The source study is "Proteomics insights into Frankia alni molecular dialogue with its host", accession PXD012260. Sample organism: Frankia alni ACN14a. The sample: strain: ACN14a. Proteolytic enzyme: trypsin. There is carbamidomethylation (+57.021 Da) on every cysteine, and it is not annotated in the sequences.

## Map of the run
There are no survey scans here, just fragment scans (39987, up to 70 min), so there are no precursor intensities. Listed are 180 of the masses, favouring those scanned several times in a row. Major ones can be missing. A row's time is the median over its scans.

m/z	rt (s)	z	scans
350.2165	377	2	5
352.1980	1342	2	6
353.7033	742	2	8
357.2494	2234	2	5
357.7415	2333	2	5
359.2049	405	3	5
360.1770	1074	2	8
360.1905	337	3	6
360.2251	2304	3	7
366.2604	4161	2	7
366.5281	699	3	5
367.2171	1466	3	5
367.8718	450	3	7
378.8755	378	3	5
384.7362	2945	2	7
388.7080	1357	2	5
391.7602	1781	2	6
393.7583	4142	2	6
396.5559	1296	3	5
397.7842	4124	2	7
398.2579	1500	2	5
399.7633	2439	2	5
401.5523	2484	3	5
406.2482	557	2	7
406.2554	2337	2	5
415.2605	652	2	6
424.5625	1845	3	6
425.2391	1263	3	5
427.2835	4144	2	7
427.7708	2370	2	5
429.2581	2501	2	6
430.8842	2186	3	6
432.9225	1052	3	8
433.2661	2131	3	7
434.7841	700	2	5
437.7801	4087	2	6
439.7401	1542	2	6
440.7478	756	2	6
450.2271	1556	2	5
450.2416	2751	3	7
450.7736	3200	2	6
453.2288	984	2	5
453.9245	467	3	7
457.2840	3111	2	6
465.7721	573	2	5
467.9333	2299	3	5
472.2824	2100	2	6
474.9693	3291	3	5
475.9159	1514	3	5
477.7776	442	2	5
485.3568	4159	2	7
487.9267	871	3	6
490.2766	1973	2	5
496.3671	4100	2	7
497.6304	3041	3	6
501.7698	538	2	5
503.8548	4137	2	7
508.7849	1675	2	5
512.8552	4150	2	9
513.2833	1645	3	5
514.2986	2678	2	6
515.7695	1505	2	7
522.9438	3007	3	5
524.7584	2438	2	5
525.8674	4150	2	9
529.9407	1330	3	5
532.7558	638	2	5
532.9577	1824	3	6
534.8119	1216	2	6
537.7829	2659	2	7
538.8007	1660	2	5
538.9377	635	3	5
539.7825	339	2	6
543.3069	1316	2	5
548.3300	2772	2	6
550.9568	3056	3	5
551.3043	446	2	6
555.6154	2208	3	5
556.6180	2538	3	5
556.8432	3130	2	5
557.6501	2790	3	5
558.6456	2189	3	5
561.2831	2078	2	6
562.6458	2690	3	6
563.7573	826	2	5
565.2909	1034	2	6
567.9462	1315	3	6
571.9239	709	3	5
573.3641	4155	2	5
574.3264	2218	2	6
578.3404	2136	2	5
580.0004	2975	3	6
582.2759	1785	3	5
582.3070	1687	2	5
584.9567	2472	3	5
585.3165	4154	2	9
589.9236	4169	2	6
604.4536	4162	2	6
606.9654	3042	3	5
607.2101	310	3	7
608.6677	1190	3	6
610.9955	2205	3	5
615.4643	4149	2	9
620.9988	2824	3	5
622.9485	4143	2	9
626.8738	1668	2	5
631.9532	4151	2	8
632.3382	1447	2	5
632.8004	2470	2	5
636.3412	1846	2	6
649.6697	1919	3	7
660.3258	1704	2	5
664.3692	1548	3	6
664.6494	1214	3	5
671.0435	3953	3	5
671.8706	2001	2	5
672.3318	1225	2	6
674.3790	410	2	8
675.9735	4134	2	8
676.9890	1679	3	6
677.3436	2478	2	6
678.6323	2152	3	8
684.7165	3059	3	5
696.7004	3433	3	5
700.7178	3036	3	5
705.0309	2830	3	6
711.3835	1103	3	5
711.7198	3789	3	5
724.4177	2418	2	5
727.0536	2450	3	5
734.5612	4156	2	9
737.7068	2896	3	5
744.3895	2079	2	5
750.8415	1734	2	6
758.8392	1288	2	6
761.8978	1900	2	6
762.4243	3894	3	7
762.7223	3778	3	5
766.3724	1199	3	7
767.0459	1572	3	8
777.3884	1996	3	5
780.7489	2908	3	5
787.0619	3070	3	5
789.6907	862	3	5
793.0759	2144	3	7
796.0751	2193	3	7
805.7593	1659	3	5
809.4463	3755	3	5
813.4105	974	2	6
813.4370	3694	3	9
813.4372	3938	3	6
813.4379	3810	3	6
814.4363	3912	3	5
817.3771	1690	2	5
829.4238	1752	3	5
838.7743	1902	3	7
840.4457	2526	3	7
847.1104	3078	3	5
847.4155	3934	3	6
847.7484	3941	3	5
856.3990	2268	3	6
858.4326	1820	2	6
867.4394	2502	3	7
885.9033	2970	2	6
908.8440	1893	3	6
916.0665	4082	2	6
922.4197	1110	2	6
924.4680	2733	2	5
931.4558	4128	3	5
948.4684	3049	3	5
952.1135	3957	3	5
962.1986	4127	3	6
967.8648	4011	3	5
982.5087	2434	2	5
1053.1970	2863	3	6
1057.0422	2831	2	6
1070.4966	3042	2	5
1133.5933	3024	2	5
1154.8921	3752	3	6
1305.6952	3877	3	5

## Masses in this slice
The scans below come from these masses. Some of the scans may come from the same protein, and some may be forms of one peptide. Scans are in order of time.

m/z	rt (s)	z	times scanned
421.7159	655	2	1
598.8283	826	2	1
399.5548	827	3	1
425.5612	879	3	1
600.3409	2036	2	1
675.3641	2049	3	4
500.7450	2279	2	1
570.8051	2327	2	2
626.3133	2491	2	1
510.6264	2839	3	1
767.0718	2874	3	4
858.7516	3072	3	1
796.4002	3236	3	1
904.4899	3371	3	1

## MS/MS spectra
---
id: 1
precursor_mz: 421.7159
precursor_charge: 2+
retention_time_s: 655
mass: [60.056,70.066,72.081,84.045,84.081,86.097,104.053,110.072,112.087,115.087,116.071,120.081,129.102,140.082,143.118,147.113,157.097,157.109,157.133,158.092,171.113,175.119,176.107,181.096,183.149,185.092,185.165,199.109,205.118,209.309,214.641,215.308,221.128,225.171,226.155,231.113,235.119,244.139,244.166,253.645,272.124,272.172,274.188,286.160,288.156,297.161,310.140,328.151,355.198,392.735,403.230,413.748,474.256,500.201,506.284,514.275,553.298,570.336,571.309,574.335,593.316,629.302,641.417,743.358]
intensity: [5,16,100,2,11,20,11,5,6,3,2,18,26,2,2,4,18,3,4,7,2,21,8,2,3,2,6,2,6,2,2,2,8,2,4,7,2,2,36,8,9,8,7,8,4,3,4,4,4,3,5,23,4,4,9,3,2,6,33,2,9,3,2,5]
Potential peptides:
1) VGDPTEPK 99%
Assignments: 70.066: immonium P; 72.081: immonium V; 84.045: immonium E-H2O; 84.081: immonium K-NH3; 129.102: a2; 147.113: y1; 157.097: b2; 171.113: internal-PT-CO; 181.096: internal-PT-H2O; 199.109: internal-PT; 226.155: y2-H2O; 244.166: y2; 272.124: b3; 286.160: y5^2; 310.140: internal-PTE-H2O; 328.151: internal-PTE; 355.198: y3-H2O; 474.256: y4; 553.298: y5-H2O; 571.309: y5; 743.358: y7

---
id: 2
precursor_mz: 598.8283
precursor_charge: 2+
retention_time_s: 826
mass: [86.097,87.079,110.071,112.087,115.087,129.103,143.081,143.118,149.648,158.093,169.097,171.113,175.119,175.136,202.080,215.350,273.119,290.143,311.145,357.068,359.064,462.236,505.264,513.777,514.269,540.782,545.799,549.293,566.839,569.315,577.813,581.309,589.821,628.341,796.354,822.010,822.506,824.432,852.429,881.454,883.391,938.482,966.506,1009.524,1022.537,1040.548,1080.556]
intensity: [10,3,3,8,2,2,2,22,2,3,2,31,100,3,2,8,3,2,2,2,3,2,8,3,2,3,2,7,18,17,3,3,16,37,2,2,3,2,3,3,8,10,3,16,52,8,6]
Potential peptides:
1) VAAGGGRPAGLDR 90%
Assignments: 86.097: immonium L/I; 112.087: immonium R-NH3; 115.087: internal-AA-CO; 143.081: internal-AA; 143.118: a2; 158.093: y1-NH3; 169.097: internal-PA; 171.113: b2; 175.119: y1; 273.119: y2-NH3; 290.143: y2; 505.264: y11-NH3^2; 513.777: y11^2; 540.782: y12-NH3^2; 549.293: y12^2; 569.315: b7; 589.821: p-H2O^2; 628.341: y6; 824.432: y8-NH3; 881.454: y9-NH3; 938.482: y10-NH3; 1009.524: y11-NH3; 1022.537: b12; 1080.556: y12-NH3

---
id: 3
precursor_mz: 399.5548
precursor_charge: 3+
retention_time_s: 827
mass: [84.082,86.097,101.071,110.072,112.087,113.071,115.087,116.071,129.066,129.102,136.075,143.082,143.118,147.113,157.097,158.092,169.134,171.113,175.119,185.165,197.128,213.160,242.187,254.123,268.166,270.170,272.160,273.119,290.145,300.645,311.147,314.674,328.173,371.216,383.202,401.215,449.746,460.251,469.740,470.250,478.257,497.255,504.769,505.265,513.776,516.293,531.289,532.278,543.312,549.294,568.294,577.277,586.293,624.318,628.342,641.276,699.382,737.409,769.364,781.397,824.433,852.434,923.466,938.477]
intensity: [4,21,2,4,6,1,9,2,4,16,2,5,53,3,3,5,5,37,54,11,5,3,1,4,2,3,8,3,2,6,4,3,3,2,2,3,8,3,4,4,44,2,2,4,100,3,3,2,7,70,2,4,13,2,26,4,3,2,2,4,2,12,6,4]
The same neutral mass as scan 2, in a different charge state and at about the same time. Shared peaks include that scan's b2, y1, y2, y6, y11^2 and y12^2.
Potential peptides:
1) VAAGGGRPAGLDR 99%
Assignments: 86.097: immonium L/I; 101.071: internal-AG-CO; 112.087: immonium R-NH3; 115.087: internal-AA-CO; 129.066: internal-AG; 143.082: internal-AA; 143.118: a2; 158.092: y1-NH3; 171.113: b2; 175.119: y1; 273.119: y2-NH3; 290.145: y2; 314.674: y6^2; 328.173: internal-GGGR; 449.746: y9^2; 460.251: y4; 469.740: y10-NH3^2; 478.257: y10^2; 504.769: y11-H2O^2; 505.265: y11-NH3^2; 513.776: y11^2; 531.289: y5; 549.294: y12^2; 628.342: y6; 737.409: b9; 824.433: y8-NH3; 938.477: y10-NH3

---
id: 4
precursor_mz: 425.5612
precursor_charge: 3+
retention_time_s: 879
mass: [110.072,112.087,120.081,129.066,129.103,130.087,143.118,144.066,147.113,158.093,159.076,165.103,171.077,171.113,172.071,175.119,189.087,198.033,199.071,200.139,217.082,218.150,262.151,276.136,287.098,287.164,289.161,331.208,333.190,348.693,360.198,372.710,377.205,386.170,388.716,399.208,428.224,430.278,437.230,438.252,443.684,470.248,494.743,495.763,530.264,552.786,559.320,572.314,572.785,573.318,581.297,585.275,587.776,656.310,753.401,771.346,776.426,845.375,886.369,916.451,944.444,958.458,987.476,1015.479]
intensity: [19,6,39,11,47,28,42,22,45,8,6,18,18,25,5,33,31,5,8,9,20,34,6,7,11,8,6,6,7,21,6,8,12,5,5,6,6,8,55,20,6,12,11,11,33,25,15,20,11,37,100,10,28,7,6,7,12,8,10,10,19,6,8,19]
Potential peptides:
1) LGNDVSRESVAK 99%
Assignments: 112.087: immonium R-NH3; 129.103: y1-H2O; 130.087: y1-NH3; 143.118: a2; 147.113: y1; 171.113: b2; 200.139: y2-H2O; 218.150: y2; 287.098: internal-GND; 386.170: internal-GNDV; 388.716: y7^2; 438.252: y8^2; 495.763: y9^2; 552.786: y10^2; 572.785: y11-NH3^2; 581.297: y11^2; 776.426: y7; 958.458: b9

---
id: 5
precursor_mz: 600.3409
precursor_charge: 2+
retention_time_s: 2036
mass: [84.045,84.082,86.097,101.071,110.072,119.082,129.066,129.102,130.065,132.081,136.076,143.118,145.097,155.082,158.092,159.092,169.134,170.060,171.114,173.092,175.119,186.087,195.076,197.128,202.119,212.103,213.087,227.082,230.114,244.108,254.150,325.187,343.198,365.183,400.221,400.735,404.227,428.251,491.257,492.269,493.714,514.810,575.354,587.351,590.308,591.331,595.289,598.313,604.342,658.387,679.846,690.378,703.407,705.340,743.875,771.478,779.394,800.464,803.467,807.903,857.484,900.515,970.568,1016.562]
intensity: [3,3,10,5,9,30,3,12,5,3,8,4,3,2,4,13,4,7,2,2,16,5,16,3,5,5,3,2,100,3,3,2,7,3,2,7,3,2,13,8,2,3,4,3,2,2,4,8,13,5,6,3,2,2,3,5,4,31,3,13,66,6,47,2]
Potential peptides:
1) TQIGPVISASAR 99%
Assignments: 84.045: immonium Q-NH3; 86.097: immonium L/I; 101.071: immonium Q; 143.118: internal-IG-CO; 155.082: internal-GP; 158.092: y1-NH3; 169.134: internal-PV-CO; 171.114: internal-IG; 175.119: y1; 197.128: internal-PV; 202.119: a2; 212.103: b2-H2O; 213.087: b2-NH3; 230.114: b2; 254.150: internal-GPV; 325.187: b3-H2O; 343.198: b3; 400.221: b4; 400.735: y8^2; 404.227: y4; 491.257: y5; 591.331: p-H2O^2; 604.342: y6; 703.407: y7; 800.464: y8; 857.484: y9; 970.568: y10

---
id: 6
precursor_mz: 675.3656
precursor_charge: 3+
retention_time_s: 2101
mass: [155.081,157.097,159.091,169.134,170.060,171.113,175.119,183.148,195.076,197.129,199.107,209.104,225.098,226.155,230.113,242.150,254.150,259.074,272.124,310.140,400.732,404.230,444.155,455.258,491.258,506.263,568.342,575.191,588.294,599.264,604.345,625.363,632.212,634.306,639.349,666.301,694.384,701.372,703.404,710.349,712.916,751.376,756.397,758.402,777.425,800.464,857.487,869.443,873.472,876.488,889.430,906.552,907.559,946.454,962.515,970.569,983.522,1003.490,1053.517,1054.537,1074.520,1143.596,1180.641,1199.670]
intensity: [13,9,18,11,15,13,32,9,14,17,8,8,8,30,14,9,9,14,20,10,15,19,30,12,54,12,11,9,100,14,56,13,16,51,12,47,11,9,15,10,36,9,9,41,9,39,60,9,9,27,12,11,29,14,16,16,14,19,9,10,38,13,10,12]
Potential peptides:
1) VGDPTEPKTQIGPVISASAR as its M+1 isotope 99%
Assignments: 157.097: b2; 175.119: y1; 230.113: internal-ASA; 254.150: internal-GPV; 272.124: b3; 400.732: y8^2; 404.230: y4; 455.258: internal-PKTQ; 491.258: y5; 568.342: internal-PKTQI; 599.264: b6; 604.345: y6; 701.372: b14-H2O^2; 703.404: y7; 712.916: y14^2; 758.402: b15-NH3^2; 777.425: y15^2; 800.464: y8; 857.487: y9; 876.488: y17^2; 962.515: y19^2; 970.569: y10; 1053.517: b10; 1199.670: y12

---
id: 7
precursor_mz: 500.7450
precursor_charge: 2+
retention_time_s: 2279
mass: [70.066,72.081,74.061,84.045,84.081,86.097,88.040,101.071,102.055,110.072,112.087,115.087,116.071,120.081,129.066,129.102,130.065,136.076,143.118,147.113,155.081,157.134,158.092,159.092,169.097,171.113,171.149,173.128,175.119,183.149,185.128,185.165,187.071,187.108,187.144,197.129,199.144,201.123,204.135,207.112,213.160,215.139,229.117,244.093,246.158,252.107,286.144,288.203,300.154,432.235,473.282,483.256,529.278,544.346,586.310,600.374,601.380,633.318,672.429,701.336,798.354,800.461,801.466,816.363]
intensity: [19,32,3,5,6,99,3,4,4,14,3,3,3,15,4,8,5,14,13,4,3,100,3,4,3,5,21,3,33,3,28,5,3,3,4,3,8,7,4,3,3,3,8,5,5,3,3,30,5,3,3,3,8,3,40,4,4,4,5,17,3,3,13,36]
Potential peptides:
1) ALDDGPWAR 99%
Assignments: 70.066: immonium P; 86.097: immonium L/I; 88.040: immonium D; 112.087: immonium R-NH3; 155.081: internal-GP; 157.134: a2; 158.092: y1-NH3; 159.092: immonium W; 175.119: y1; 185.128: b2; 201.123: internal-LD-CO; 229.117: internal-LD; 246.158: y2; 300.154: b3; 432.235: y3; 586.310: y5; 701.336: y6; 798.354: y7-H2O; 816.363: y7

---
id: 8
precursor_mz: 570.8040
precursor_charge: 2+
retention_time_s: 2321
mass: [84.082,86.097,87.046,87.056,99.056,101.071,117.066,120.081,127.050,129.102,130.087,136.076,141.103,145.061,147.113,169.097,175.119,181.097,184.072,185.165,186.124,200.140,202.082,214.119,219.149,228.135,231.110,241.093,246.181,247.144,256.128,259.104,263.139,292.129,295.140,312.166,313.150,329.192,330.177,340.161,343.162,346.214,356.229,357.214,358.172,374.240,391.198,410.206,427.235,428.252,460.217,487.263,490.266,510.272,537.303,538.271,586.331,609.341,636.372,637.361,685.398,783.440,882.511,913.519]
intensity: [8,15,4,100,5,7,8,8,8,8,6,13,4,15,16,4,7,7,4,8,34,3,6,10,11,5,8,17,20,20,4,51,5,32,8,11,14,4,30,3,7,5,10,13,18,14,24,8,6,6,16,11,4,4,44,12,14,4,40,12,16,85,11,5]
Potential peptides:
1) GSNVFVYQVK 99%
Assignments: 84.082: immonium K-NH3; 87.056: immonium N; 101.071: immonium Q; 117.066: a2; 120.081: immonium F; 127.050: b2-H2O; 129.102: y1-H2O; 130.087: y1-NH3; 136.076: immonium Y; 145.061: b2; 147.113: y1; 184.072: internal-SN-H2O; 186.124: internal-NV-CO; 202.082: internal-SN; 214.119: internal-NV; 219.149: internal-VF-CO; 231.110: a3; 241.093: b3-H2O; 246.181: y2; 247.144: internal-VF; 259.104: b3; 263.139: internal-VY; 292.129: internal-YQ; 330.177: a4; 340.161: b4-H2O; 346.214: internal-VFV; 356.229: y3-H2O; 357.214: y3-NH3; 358.172: b4; 374.240: y3; 391.198: internal-VYQ; 410.206: internal-FVY; 490.266: y8-NH3^2; 537.303: y4; 636.372: y5; 783.440: y6; 882.511: y7
Another precursor seems to contribute: AGVDIVVGTPGR (2+), giving 175.119: y1; 228.135: b3; 329.192: y3; 343.162: b4; 487.263: y5; 586.331: y6; 685.398: y7

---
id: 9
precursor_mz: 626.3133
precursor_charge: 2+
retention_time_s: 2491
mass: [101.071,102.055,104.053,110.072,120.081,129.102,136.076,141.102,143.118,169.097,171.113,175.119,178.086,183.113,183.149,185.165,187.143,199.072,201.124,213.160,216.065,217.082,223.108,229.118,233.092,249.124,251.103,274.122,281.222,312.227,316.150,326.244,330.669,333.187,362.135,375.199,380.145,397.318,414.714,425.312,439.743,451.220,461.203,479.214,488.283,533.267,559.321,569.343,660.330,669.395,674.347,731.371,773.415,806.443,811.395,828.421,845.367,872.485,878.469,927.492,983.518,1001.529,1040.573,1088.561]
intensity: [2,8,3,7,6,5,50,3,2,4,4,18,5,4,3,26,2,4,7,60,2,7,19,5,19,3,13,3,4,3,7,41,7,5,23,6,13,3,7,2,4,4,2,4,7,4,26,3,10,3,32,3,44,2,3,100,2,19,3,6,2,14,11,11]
Potential peptides:
1) YSEVVDALAER 99%
Assignments: 102.055: immonium E; 136.076: immonium Y; 175.119: y1; 199.072: internal-SE-H2O; 201.124: internal-EV-CO; 217.082: internal-SE; 223.108: a2; 229.118: internal-EV; 233.092: b2-H2O; 251.103: b2; 316.150: internal-SEV; 362.135: b3-H2O; 375.199: y3; 380.145: b3; 451.220: a4; 461.203: b4-H2O; 479.214: b4; 488.283: y4; 559.321: y5; 674.347: y6; 773.415: y7; 872.485: y8; 983.518: y9-H2O; 1001.529: y9; 1088.561: y10
Another precursor seems to contribute: IVLVPAPTETGR (2+), giving 213.160: b2; 326.244: b3; 333.187: y3; 425.312: b4; 660.330: y6; 731.371: y7; 828.421: y8; 927.492: y9; 1040.573: y10

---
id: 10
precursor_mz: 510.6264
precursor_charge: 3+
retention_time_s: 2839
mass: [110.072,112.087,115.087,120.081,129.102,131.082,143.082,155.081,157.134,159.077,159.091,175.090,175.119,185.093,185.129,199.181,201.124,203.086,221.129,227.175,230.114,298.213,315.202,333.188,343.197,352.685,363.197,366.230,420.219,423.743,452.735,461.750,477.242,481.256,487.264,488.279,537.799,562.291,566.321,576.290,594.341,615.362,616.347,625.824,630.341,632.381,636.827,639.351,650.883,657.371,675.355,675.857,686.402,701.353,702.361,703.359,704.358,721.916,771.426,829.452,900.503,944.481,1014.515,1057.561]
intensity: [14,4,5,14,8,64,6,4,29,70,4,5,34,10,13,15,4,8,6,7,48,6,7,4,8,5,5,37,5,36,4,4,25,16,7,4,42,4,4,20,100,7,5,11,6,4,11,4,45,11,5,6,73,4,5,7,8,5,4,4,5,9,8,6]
Potential peptides:
1) SAAILLDDVSLTRR 99%
Assignments: 112.087: immonium R-NH3; 115.087: internal-AA-CO; 131.082: a2; 143.082: internal-AA; 157.134: internal-AI-CO; 159.077: b2; 175.119: y1; 185.129: internal-AI; 199.181: internal-IL-CO; 201.124: internal-SL; 227.175: internal-IL; 230.114: b3; 298.213: internal-AIL; 315.202: a4; 343.197: b4; 366.230: y6^2; 423.743: y7^2; 481.256: y8^2; 537.799: y9^2; 594.341: y10^2; 615.362: y5-NH3; 632.381: y5; 650.883: y11^2; 686.402: y12^2; 721.916: y13^2; 829.452: y7-NH3; 944.481: y8-NH3; 1057.561: y9-NH3

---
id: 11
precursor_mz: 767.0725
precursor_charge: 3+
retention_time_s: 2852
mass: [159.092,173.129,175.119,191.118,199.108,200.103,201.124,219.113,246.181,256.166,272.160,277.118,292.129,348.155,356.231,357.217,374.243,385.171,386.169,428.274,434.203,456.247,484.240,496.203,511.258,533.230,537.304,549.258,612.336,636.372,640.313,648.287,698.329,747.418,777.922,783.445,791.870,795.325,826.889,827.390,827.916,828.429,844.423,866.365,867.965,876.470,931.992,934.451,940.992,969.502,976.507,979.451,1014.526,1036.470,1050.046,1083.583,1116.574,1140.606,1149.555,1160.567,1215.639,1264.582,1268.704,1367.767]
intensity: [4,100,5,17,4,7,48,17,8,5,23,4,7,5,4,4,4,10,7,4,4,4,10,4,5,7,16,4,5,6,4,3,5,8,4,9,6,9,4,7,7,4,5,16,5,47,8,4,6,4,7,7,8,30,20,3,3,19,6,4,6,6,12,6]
Compared with scan 8, this peptide measures about 1158.60 Da heavier. Recurring here: scan 8's y2, y3, y4, y5 and y6.
Potential peptides:
1) TVAFEPTGEVKGSNVFVYQVK 99%
Assignments: 173.129: a2; 191.118: internal-AF-CO; 199.108: internal-PT; 201.124: b2; 219.113: internal-AF; 246.181: y2; 272.160: b3; 277.118: internal-FE; 292.129: internal-YQ; 348.155: internal-AFE; 356.231: y3-H2O; 357.217: y3-NH3; 374.243: y3; 385.171: internal-EPTG; 484.240: internal-PTGEV; 537.304: y4; 612.336: internal-PTGEVK; 636.372: y5; 783.445: y6; 867.965: y16-NH3^2; 876.470: y16^2; 931.992: y17-H2O^2; 940.992: y17^2; 1014.526: y18^2; 1050.046: y19^2; 1083.583: y9; 1140.606: y10; 1268.704: y11; 1367.767: y12

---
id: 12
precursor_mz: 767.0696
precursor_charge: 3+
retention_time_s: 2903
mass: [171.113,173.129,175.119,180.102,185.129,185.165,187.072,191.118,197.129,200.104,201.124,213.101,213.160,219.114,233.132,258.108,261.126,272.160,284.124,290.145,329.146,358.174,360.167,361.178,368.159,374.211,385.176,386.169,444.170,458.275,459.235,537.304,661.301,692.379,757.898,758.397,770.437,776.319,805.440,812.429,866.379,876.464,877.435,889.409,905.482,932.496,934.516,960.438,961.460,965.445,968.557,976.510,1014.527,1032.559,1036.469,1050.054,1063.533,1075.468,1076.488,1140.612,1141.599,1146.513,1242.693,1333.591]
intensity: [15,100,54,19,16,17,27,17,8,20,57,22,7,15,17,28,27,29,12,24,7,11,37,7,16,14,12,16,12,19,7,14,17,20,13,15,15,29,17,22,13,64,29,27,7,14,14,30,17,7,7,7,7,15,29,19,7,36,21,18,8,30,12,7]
The same precursor as scan 11. The peaks in common include scan 11's b2, b3, y4, y10, y16^2, y18^2 and y19^2.
Potential peptides:
1) TVAFEPTGEVKGSNVFVYQVK 90%
Assignments: 173.129: a2; 201.124: b2; 272.160: b3; 358.174: internal-GSNV; 537.304: y4; 876.464: y16^2; 932.496: y17-NH3^2; 1014.527: y18^2; 1050.054: y19^2; 1140.612: y10; 1141.599: b11-H2O

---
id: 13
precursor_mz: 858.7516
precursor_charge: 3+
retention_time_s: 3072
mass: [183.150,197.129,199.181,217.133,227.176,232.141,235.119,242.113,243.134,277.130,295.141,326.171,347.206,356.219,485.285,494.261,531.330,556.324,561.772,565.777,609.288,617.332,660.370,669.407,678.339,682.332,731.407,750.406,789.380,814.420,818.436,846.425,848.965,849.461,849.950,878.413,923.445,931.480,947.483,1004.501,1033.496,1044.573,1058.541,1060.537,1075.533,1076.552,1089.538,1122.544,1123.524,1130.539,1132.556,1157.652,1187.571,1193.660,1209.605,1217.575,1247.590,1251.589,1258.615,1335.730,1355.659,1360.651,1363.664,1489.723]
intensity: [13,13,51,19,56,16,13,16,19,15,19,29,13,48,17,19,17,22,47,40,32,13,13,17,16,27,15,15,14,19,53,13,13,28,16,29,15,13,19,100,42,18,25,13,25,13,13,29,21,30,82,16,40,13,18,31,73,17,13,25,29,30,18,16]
Potential peptides:
1) TGSVAVNSPAPLDPGSPFGGM(ox)GASGIGR as its M+2 isotope 15%
2) TGSVAVN(deam)SPAPLDPGSPFGGM(ox)GASGIGR as its M+1 isotope 15%
The 1 Da shift has two readings: isotope or deamidation.
Assignments under the best match: 232.141: y2; 561.772: y12^2; 617.332: y7; 682.332: y15^2; 814.420: y10-CH4SO; 878.413: y10; 1058.541: y12-CH4SO; 1122.544: y12; 1209.605: b13; 1363.664: b15

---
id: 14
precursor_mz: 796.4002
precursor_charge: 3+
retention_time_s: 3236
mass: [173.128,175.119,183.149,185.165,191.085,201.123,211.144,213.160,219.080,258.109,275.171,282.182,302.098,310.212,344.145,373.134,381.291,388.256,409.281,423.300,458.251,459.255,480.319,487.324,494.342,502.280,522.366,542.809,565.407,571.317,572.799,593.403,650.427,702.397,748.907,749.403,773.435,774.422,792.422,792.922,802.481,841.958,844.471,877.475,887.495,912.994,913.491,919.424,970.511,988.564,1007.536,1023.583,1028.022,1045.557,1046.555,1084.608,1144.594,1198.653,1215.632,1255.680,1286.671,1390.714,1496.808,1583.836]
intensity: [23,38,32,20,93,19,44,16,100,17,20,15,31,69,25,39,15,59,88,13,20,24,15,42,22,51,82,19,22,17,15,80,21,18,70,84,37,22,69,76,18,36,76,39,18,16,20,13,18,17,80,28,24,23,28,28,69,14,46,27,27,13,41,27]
Potential peptides: not identified

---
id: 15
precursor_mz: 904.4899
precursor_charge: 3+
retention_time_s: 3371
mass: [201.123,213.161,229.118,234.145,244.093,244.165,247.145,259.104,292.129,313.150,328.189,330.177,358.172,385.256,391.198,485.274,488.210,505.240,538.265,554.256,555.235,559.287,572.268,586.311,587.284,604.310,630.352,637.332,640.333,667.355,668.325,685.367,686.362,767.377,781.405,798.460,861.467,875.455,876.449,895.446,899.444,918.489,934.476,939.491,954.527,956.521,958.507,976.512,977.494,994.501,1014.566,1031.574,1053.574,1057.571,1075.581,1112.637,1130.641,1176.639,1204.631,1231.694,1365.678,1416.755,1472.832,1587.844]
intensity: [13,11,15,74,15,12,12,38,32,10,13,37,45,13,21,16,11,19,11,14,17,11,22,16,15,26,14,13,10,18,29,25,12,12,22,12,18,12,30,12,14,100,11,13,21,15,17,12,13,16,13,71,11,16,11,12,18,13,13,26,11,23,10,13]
Potential peptides:
1) GSNVFVYQVKN(deam)GAITVLGNTADLIKS as its M+2 isotope 90%
Assignments: 201.123: internal-TV; 213.161: internal-VL; 229.118: internal-DL; 234.145: y2; 244.093: internal-N(deam)GA; 247.145: internal-VF; 259.104: b3; 292.129: internal-YQ; 330.177: a4; 358.172: b4; 391.198: internal-VYQ; 488.210: b5-NH3; 505.240: b5; 538.265: internal-FVYQ; 587.284: b6-NH3; 604.310: b6; 767.377: b7; 781.405: b15-H2O^2; 861.467: y8; 918.489: y9; 994.501: b9; 1031.574: y10; 1053.574: y20^2; 1112.637: y11-H2O; 1130.641: y11; 1176.639: y22^2; 1231.694: y12; 1365.678: b13; 1472.832: y15; 1587.844: y16

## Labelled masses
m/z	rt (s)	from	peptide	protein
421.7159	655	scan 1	VGDPTEPK	Aldehyde dehydrogenase (Q0RF45)
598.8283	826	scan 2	VAAGGGRPAGLDR	Aldehyde dehydrogenase (Q0RF45)
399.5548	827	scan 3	VAAGGGRPAGLDR	Aldehyde dehydrogenase (Q0RF45)
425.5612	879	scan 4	LGNDVSRESVAK	Branched-chain amino acid ABC transporter (Q0RSR2)
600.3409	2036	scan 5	TQIGPVISASAR	Aldehyde dehydrogenase (Q0RF45)
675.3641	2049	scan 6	VGDPTEPKTQIGPVISASAR as its M+1 isotope	Aldehyde dehydrogenase (Q0RF45)
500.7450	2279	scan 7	ALDDGPWAR	Aldehyde dehydrogenase (Q0RF45)
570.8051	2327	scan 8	GSNVFVYQVK	Branched-chain amino acid ABC transporter (Q0RSR2)
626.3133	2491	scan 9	YSEVVDALAER	Aldehyde dehydrogenase (Q0RF45)
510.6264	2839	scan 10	SAAILLDDVSLTRR	Aldehyde dehydrogenase (Q0RF45)
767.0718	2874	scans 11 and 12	TVAFEPTGEVKGSNVFVYQVK	Branched-chain amino acid ABC transporter (Q0RSR2)
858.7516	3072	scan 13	TGSVAVNSPAPLDPGSPFGGM(ox)GASGIGR as its M+2 isotope (only a guess)	Aldehyde dehydrogenase (Q0RF45), if the peptide is right
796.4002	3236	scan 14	not assigned	-
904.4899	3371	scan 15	GSNVFVYQVKN(deam)GAITVLGNTADLIKS as its M+2 isotope	Branched-chain amino acid ABC transporter (Q0RSR2)

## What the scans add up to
- Scans 1, 2, 3, 5, 6, 7, 9 and 10: 7 peptides of Aldehyde dehydrogenase (FRAAL5273, Q0RF45). These scans cover residues 74-82, 275-288, 318-328, 334-353 and 370-382 of its 502 residues. Scan 13 may belong here too.
- Scans 4, 8, 11, 12 and 15: 4 peptides of Branched-chain amino acid ABC transporter (FRAAL0725, Q0RSR2). These scans cover residues 314-325 and 338-374 of its 374 residues.